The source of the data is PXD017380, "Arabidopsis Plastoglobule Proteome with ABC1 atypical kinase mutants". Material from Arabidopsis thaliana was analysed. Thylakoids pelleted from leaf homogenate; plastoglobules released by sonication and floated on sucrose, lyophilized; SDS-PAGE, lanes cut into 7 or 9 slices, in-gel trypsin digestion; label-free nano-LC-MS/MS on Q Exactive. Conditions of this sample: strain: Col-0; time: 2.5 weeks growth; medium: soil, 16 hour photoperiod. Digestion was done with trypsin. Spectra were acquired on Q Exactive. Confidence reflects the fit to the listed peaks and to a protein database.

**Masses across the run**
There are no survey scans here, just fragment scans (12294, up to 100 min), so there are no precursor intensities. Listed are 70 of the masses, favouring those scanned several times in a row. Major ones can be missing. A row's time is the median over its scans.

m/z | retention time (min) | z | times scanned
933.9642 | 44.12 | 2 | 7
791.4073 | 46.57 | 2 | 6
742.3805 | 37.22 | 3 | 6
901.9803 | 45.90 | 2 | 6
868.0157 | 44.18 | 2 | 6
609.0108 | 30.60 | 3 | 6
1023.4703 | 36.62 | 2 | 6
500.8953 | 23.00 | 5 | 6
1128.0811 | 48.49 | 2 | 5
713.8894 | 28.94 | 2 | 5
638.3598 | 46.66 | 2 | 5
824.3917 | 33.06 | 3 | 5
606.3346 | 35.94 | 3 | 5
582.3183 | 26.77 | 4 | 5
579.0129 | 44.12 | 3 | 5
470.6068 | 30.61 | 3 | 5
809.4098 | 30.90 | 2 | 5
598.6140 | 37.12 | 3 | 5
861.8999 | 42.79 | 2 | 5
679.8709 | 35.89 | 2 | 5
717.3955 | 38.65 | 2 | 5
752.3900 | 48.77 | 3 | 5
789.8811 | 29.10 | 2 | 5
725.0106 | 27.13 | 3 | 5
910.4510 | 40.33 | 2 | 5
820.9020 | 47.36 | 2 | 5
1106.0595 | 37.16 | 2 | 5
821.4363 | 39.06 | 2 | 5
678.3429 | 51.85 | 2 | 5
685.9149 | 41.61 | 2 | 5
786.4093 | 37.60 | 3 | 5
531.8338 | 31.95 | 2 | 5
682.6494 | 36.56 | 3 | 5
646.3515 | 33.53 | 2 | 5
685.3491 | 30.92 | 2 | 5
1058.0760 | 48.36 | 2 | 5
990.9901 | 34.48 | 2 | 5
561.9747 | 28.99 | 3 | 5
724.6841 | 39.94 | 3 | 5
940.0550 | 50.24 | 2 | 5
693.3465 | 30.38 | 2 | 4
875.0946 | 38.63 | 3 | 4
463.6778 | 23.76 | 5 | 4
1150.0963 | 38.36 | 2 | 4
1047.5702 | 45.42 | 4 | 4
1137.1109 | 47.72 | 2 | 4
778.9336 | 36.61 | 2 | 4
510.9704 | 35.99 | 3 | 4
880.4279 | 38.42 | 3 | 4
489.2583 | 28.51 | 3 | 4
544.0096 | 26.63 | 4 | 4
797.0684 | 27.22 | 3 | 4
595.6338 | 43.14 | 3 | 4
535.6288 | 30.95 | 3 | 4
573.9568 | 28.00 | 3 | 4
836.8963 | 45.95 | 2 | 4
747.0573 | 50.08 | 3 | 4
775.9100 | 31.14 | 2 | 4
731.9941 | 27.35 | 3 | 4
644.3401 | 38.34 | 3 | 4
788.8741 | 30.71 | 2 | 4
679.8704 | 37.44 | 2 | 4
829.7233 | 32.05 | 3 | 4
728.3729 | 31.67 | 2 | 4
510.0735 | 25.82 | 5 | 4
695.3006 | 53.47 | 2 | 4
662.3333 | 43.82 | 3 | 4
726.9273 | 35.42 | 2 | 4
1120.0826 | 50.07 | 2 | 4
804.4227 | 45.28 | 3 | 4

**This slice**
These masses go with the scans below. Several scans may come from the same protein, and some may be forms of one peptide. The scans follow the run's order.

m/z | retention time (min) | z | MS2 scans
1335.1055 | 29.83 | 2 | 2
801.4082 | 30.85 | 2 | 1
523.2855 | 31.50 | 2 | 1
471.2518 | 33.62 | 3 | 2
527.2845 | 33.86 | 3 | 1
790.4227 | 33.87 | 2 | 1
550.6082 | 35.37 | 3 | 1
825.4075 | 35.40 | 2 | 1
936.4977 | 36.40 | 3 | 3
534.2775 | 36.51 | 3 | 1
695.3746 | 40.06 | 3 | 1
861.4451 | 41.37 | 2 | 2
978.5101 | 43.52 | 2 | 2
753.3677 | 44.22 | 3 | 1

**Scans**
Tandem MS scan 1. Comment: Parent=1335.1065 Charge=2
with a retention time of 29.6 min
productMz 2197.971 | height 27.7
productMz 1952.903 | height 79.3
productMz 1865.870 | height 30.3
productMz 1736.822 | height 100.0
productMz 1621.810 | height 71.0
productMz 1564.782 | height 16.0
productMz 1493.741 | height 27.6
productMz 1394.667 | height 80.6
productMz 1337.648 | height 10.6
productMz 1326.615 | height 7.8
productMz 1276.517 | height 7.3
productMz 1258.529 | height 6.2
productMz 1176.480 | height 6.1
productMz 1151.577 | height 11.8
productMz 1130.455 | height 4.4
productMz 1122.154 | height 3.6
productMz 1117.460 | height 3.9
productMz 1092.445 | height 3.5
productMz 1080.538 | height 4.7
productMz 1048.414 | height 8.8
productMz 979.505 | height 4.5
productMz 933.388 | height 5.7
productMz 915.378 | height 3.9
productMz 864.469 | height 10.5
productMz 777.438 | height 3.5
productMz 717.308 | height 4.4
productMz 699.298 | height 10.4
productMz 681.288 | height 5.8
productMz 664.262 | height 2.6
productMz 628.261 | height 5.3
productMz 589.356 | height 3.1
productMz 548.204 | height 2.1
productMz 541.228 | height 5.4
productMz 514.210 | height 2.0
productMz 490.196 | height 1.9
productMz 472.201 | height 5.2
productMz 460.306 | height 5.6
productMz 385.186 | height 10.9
Candidate sequences: {"SPAESSSASEN[Deamidated]GAVGGEATDSSTETVIK": "secure"}
Fragment matches:
1736.822 y18
1394.667 y14
1952.903 y20
1621.810 y17
1865.870 y19
2197.971 y23
1493.741 y15
1564.782 y16
1151.577 y11
1337.648 y13
864.469 y8
699.298 b8-H2O
1048.414 b11
1258.529 b14-NH3
1176.480 b13
933.388 b10
460.306 y4
541.228 b6-H2O
628.261 b7-H2O
472.201 b5
1080.538 y10
979.505 y9
717.308 b8
915.378 b10-H2O
777.438 y7
589.356 y5

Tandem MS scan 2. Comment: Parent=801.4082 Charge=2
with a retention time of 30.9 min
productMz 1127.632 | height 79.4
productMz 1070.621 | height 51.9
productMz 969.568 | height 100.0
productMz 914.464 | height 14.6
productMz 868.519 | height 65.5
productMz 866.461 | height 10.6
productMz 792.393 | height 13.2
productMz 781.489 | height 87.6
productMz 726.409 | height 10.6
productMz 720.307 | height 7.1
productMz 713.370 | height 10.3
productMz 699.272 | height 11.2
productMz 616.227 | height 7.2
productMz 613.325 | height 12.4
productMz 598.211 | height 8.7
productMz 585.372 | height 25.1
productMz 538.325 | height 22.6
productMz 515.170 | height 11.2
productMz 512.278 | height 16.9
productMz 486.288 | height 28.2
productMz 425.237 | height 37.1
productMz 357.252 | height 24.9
Candidate sequences: {"ASSDNGTTSPVVEIPK": "secure"}
Fragment matches:
969.568 y9
781.489 y7
1127.632 y11
868.519 y8
1070.621 y10
486.288 y4
585.372 y5
357.252 y3
538.325 internal-PVVEI
792.393 parent-H2O^2
515.170 b6-NH3
713.370 y14-H2O^2
616.227 b7-NH3

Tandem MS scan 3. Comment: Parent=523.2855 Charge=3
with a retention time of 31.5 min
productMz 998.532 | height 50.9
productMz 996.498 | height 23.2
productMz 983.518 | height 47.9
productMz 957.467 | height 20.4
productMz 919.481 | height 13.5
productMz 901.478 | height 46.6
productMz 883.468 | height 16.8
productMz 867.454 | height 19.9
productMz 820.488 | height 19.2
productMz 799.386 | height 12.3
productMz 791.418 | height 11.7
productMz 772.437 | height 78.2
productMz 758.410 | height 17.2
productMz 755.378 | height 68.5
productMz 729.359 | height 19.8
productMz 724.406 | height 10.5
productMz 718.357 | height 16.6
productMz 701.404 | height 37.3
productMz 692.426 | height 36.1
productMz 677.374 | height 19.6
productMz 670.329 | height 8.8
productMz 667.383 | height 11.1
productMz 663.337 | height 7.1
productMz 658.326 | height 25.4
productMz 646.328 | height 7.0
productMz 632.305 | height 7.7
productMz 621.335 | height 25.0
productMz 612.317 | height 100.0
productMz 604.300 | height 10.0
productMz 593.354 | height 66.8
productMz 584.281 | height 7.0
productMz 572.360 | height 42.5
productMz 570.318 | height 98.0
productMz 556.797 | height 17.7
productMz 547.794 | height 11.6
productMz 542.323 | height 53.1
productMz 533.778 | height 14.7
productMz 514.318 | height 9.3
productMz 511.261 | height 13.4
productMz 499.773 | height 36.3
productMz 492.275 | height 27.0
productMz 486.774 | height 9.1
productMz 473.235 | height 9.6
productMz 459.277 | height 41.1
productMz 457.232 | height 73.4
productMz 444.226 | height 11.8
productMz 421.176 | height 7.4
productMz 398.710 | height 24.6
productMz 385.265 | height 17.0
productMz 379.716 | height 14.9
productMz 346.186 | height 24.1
Candidate sequences: {"RYHLPEAELLNGR": "secure"}
Fragment matches:
570.318 b4
772.437 y7
457.232 b3
542.323 a4
998.532 y9
901.478 y8
572.360 y5
459.277 y4
701.404 y6
499.773 y9^2
398.710 b6^2
346.186 y3
996.498 b8
867.454 b7
883.468 y8-H2O
547.794 y10-NH3^2
667.383 b5

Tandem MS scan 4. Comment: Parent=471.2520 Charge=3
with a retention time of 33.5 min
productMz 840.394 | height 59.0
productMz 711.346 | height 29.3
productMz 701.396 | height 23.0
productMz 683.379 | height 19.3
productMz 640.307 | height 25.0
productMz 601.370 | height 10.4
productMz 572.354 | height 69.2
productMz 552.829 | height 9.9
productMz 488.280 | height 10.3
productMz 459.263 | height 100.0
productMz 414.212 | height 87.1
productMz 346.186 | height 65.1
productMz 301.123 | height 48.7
Relative to scan 3, this peptide measures about 156.10 Da lighter. Recurring here: that scan's y3, y5 and y6. Shifted by that mass: that scan's b4 to 414.212 (b3 here), b7 to 711.346 (b6 here), b8 to 840.394 (b7 here).
Candidate sequences: {"YHLPEAELLNGR": "secure"}
Fragment matches:
459.263 y4
414.212 b3
572.354 y5
346.186 y3
840.394 b7
711.346 b6
640.307 b5
701.396 y6
683.379 y6-H2O

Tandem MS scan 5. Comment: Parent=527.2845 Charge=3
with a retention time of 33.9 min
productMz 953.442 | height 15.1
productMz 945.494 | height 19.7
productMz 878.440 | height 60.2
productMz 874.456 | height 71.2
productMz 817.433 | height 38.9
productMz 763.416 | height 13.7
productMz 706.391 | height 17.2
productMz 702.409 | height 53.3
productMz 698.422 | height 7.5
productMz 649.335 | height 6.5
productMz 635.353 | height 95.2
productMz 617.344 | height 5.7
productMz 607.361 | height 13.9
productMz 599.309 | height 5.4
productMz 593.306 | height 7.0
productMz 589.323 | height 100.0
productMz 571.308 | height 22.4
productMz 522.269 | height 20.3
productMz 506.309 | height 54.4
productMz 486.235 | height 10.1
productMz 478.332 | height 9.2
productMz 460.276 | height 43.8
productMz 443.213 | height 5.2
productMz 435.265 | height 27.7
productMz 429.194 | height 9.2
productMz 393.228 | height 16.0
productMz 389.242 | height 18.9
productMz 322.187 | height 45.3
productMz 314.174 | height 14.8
Candidate sequences: {"IHALAEAGDIEALEK": "secure"}
Fragment matches:
589.323 y5
635.353 b6
874.456 y8
878.440 b9
506.309 b5
702.409 y6
322.187 b3
460.276 y4
817.433 y7
571.308 y5-H2O
945.494 y9
389.242 y3
706.391 b7
393.228 internal-HALA
314.174 internal-LAE
607.361 a6
763.416 b8
617.344 b6-H2O
443.213 internal-EALE

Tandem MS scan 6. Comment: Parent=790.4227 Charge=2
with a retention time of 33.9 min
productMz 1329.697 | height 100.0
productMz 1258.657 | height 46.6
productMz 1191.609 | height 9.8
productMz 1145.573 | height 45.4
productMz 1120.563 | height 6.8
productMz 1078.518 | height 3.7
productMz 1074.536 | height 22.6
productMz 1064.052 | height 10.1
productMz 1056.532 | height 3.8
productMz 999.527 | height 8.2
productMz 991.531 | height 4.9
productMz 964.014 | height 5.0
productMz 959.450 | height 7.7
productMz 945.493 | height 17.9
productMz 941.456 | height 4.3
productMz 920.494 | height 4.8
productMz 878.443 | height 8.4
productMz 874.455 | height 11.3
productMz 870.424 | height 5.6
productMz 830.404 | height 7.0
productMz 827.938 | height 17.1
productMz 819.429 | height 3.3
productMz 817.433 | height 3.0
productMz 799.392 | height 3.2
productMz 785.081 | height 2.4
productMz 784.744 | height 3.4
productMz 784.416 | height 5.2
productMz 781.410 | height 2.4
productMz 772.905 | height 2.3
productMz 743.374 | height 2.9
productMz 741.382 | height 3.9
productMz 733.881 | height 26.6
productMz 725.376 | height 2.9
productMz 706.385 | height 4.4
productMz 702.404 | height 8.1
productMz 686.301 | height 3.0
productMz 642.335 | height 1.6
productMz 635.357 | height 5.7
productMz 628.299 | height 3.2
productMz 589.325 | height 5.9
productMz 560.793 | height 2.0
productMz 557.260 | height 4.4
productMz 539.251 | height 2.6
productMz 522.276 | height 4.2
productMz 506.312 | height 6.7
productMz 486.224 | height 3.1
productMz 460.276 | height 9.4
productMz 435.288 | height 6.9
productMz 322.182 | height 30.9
The same neutral mass as scan 5, in a different charge state and at about the same time. Recurring here: scan 5's b7, b9, y4, y5, y6, y7, y8 and y9.
Candidate sequences: {"IHALAEAGDIEALEK": "secure"}
Fragment matches:
1329.697 y13
1258.657 y12
1145.573 y11
733.881 y14^2
1074.536 y10
945.493 y9
874.455 y8
1191.609 b12
460.276 y4
878.443 b9
702.404 y6
1120.563 b11
506.312 b5
589.325 y5
635.357 b6
991.531 b10
706.385 b7
1056.532 y10-H2O
817.433 y7
725.376 y14-NH3^2
781.410 parent-H2O^2
560.793 b11^2

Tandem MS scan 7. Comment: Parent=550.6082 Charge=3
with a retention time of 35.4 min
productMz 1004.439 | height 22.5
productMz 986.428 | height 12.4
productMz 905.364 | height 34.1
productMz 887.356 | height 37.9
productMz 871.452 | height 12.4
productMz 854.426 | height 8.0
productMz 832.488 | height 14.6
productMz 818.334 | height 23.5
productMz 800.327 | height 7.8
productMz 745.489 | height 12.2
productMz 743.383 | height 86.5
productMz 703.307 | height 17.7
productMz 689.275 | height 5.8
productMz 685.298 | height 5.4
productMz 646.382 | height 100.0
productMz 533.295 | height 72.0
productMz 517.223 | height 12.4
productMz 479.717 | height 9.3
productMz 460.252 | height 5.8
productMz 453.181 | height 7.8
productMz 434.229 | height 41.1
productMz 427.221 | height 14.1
Candidate sequences: {"DGKTDWDSVIVSEAK": "secure"}
Fragment matches:
646.382 y6
533.295 y5
434.229 y4
887.356 b8-H2O
905.364 b8
818.334 b7
1004.439 b9
703.307 b6
832.488 y8
986.428 b9-H2O
517.223 b5
453.181 b8^2
800.327 b7-H2O
685.298 b6-H2O

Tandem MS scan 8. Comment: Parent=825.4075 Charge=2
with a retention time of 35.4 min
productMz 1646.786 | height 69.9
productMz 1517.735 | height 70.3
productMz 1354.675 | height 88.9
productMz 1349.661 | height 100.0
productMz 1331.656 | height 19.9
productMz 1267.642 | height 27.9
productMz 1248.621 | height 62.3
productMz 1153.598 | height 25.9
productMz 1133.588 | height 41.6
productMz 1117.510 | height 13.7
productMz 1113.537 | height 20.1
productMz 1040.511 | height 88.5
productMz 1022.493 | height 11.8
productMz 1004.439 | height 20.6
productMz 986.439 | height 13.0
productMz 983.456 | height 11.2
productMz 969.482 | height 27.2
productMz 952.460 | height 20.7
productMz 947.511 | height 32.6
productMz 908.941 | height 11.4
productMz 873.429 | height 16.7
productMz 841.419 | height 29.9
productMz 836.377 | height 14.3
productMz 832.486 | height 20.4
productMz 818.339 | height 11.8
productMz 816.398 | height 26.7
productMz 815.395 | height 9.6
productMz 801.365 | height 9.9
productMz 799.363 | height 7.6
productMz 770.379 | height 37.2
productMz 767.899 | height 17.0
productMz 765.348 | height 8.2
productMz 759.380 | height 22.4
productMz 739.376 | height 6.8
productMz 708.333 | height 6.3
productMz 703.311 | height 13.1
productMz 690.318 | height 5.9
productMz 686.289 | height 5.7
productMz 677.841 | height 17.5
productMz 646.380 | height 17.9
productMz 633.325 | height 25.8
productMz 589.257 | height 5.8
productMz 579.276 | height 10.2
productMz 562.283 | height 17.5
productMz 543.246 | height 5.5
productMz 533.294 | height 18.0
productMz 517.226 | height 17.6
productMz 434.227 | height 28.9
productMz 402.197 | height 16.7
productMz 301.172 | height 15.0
Same neutral mass as scan 7, at another charge and at about the same time. Recurring here: scan 7's b5, b6, b7, b9, y4, y5, y6 and y8.
Candidate sequences: {"DGKTDWDSVIVSEAK": "secure"}
Fragment matches:
1349.661 y12
1517.735 y14-NH3
1248.621 y11
1133.588 y10
947.511 y9
434.227 y4
816.398 parent-H2O^2
759.380 y14-NH3^2
1004.439 b9
832.486 y8
1331.656 y12-H2O
533.294 y5
646.380 y6
517.226 b5
767.899 y14^2
402.197 b4
1117.510 b10
703.311 b6
986.439 b9-H2O
818.339 b7
739.376 y13^2
708.333 b13-NH3^2
686.289 b6-NH3
Another precursor seems to contribute: VFFSSSAVEYSNLAQAHATENAK (3+, m/z 824.40): y5 562.283, y6 633.325, y7 770.379, y8 841.419, y9 969.482, y10 1040.511, y11 1153.598, y12 1267.642, y13 1354.675, y15 1646.786

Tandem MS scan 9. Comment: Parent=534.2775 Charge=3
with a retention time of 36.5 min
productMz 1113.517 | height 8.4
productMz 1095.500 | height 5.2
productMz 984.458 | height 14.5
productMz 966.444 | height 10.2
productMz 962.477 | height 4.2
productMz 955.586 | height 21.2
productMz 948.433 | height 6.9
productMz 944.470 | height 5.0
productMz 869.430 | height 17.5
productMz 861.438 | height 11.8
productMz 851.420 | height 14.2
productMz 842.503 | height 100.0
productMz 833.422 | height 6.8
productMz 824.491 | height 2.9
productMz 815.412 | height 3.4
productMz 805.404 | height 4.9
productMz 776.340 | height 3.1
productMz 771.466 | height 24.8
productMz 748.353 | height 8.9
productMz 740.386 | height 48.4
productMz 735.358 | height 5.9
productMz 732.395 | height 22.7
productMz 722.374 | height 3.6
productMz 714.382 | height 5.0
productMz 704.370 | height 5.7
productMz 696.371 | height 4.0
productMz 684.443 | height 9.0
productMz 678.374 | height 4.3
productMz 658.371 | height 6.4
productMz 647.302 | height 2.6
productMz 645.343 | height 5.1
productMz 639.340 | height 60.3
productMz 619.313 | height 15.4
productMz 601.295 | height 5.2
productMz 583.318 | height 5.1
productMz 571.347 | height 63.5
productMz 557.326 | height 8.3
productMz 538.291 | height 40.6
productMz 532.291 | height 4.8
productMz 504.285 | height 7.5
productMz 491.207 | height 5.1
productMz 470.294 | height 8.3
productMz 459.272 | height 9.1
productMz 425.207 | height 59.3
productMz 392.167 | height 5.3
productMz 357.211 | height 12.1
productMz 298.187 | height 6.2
Candidate sequences: {"LKDLFDETTLYDK": "secure"}
Fragment matches:
639.340 y5
425.207 y3
740.386 y6
538.291 y4
732.395 b6
869.430 y7
984.458 y8
851.420 y7-H2O
357.211 b3
861.438 b7
966.444 y8-H2O
1113.517 y9-H2O
470.294 b4
504.285 internal-KDLF
735.358 y12-H2O^2
944.470 b8-H2O
714.382 b6-H2O
962.477 b8
722.374 y6-H2O

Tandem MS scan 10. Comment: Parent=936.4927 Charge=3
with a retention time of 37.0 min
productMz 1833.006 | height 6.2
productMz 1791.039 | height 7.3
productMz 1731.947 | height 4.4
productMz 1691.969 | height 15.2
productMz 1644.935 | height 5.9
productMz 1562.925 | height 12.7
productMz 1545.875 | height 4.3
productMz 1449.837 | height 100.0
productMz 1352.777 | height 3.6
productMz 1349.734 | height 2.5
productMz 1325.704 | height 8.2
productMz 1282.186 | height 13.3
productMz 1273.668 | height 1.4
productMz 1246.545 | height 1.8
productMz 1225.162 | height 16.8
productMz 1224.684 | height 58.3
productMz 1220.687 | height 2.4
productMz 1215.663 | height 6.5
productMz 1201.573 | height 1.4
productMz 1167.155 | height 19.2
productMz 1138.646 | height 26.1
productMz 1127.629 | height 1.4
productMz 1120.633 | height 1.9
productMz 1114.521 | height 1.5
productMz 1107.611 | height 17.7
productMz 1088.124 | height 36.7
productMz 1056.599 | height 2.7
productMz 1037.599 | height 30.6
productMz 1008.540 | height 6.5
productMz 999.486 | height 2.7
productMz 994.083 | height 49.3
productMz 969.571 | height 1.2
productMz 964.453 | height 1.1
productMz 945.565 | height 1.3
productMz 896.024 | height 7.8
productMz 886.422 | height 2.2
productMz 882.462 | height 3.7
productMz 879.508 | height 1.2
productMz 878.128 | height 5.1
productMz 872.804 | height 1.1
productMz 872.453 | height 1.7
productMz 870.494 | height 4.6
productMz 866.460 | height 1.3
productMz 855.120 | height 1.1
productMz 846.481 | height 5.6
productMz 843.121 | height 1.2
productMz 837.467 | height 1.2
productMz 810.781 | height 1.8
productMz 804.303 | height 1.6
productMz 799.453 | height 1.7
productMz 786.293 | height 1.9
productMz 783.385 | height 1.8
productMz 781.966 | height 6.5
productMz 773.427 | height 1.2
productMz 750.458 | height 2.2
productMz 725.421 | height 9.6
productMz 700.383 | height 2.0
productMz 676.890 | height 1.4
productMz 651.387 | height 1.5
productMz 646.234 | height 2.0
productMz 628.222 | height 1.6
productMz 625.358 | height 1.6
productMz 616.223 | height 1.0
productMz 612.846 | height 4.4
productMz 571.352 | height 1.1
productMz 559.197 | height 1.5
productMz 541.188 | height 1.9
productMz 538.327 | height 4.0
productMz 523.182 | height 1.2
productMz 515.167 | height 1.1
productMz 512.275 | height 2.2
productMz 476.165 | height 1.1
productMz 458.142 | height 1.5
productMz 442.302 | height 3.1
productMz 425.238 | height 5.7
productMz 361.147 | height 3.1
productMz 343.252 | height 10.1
Relative to scan 2, this peptide measures about 1205.65 Da heavier. Moved by the same mass: that scan's y3 to 1562.925 (y15 here), y4 to 1691.969 (y16 here), y5 to 1791.039 (y17 here).
Candidate sequences: {"ASSDNGTTSPVVEIPKPASVAVEEVPVK": "probable"}
Fragment matches:
1449.837 y14
1224.684 y12
994.083 y19^2
1088.124 y21^2
1037.599 y20^2
1138.646 y22^2
1167.155 y23^2
1691.969 y16
1562.925 y15
725.421 y14^2
896.024 y17^2
1791.039 y17
1215.663 y24-NH3^2
781.966 y15^2
425.238 internal-PVVE
846.481 y16^2
870.494 y8
612.846 y12^2
1545.875 y15-NH3
538.327 internal-PVVEI
1352.777 y13
442.302 y4
1056.599 y10
700.383 y6
783.385 b16-H2O^2
799.453 y7
804.303 b9-NH3
676.890 y13^2
1127.629 y11
945.565 y18^2
969.571 y9
837.467 y16-H2O^2
571.352 y5
515.167 b6-NH3
616.223 b7-NH3

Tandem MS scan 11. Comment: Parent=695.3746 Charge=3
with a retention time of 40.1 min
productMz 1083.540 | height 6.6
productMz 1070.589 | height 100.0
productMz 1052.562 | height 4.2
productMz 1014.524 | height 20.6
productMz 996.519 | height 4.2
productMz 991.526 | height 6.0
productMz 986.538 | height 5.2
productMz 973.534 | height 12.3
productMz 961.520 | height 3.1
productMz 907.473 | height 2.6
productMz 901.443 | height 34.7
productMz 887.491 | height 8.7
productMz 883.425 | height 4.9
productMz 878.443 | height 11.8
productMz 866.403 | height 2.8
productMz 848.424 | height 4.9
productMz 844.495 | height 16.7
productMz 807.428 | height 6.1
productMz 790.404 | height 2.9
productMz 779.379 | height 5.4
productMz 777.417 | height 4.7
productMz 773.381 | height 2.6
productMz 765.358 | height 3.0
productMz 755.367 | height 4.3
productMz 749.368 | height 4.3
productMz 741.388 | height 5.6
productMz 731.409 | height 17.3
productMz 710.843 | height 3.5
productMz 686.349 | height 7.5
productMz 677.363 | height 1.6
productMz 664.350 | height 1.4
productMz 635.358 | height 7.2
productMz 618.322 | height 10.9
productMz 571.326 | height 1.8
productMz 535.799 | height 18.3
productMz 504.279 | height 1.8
Candidate sequences: {"KASGLNDSQIPEILNEISR": "secure"}
Fragment matches:
1070.589 y9
901.443 b9
1014.524 b10
535.799 y9^2
731.409 y6
844.495 y7
973.534 y8
618.322 y5
686.349 b7
883.425 b9-H2O
755.367 b8-H2O
996.519 b10-H2O
773.381 b8
504.279 y4
571.326 b6
677.363 b13^2

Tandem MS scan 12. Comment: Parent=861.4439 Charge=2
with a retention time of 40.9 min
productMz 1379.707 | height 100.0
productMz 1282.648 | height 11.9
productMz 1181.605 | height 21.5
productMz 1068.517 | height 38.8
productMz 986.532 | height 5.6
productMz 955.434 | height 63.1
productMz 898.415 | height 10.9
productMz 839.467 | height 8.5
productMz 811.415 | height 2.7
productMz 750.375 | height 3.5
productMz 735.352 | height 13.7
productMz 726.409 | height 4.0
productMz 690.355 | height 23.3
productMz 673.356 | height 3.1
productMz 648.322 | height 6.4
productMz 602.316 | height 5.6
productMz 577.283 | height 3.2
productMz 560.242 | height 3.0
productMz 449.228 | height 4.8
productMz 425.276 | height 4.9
Candidate sequences: {"GWVPTLLGYSAQGAC[Propionamide]K": "favoured"}
Fragment matches:
1379.707 y13
955.434 y9
1068.517 y10
690.355 y13^2
1181.605 y11
735.352 y7
1282.648 y12
898.415 y8
648.322 y6
425.276 internal-PTLL
449.228 y4
577.283 y5
560.242 y5-NH3

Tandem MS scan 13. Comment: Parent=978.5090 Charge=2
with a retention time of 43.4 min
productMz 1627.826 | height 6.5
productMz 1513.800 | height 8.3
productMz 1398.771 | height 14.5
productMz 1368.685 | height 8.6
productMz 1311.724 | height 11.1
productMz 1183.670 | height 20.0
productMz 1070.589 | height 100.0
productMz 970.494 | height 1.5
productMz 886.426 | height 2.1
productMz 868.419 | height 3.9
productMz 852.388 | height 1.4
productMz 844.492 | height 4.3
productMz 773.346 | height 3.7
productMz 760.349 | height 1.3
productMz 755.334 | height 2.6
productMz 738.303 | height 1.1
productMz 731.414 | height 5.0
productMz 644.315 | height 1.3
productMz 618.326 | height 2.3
Against scan 11, the neutral mass is about 128.10 Da lighter. Shared peaks include that scan's y5, y6, y7 and y9. Shifted by that mass: scan 11's b9 to 773.346 (b8 here), b10 to 886.426 (b9 here).
Candidate sequences: {"ASGLNDSQIPEILNEISR": "secure"}
Fragment matches:
1070.589 y9
1183.670 y10
1398.771 y12
1311.724 y11
1513.800 y13
1627.826 y14
731.414 y6
844.492 y7
868.419 b9-H2O
773.346 b8
755.334 b8-H2O
618.326 y5
886.426 b9

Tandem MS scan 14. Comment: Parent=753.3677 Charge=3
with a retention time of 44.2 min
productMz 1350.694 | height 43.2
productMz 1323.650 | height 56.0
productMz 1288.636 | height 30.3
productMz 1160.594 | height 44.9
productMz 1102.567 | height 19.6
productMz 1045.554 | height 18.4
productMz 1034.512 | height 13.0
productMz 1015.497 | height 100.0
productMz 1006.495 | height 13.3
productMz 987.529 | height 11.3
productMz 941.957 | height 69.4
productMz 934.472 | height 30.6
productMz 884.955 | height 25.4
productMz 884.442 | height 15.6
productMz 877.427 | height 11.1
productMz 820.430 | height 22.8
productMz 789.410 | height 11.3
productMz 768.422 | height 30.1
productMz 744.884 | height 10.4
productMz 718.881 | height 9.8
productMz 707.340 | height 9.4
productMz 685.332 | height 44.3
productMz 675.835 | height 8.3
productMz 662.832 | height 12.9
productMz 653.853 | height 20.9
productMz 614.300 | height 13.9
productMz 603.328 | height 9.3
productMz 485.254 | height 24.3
Candidate sequences: {"DLFDETTLYDKQWQAAWK": "secure"}
Fragment matches:
1015.497 y16^2
941.957 y15^2
1323.650 y10
1160.594 y9
1045.554 y8
884.442 y14^2
1006.495 y16-H2O^2
789.410 y6
718.881 y11^2
603.328 y5

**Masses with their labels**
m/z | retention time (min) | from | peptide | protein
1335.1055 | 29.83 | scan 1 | SPAESSSASEN[Deamidated]GAVGGEATDSSTETVIK | LIL3.2
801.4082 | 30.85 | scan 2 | ASSDNGTTSPVVEIPK | LIL3.2
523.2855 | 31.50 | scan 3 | RYHLPEAELLNGR | LIL3.2 (or a close relative)
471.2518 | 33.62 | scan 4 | YHLPEAELLNGR | LIL3.2 (or a close relative)
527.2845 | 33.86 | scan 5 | IHALAEAGDIEALEK | MAH20.10
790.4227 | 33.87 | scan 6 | IHALAEAGDIEALEK | MAH20.10
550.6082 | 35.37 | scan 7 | DGKTDWDSVIVSEAK | LIL3.2
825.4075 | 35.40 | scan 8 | DGKTDWDSVIVSEAK | LIL3.2
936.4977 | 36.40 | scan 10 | ASSDNGTTSPVVEIPKPASVAVEEVPVK | LIL3.2
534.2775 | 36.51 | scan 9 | LKDLFDETTLYDK | LIL3.2
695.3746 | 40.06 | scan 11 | KASGLNDSQIPEILNEISR | MAH20.10
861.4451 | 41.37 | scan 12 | GWVPTLLGYSAQGAC[Propionamide]K (uncertain) | MPT3, if the peptide is right
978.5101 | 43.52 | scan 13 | ASGLNDSQIPEILNEISR | MAH20.10
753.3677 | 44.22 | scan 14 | DLFDETTLYDKQWQAAWK | LIL3.2

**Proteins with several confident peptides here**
- Scans 1, 2, 3, 4, 7, 8, 9, 10 and 14: 8 peptides of Light-harvesting complex-like protein 3 isotype 2, chloroplastic (LIL3.2, Q6NKS4). These scans cover residues 43-98, 117-131, 164-176 and 228-247 of its 258 residues. 2 of the peptides could also come from a close relative.
- Scans 5, 6, 11 and 13: 3 peptides of Ribosomal RNA small subunit methyltransferase J (MAH20.10, Q93VT6). These scans cover residues 218-236 and 304-318 of its 346 residues.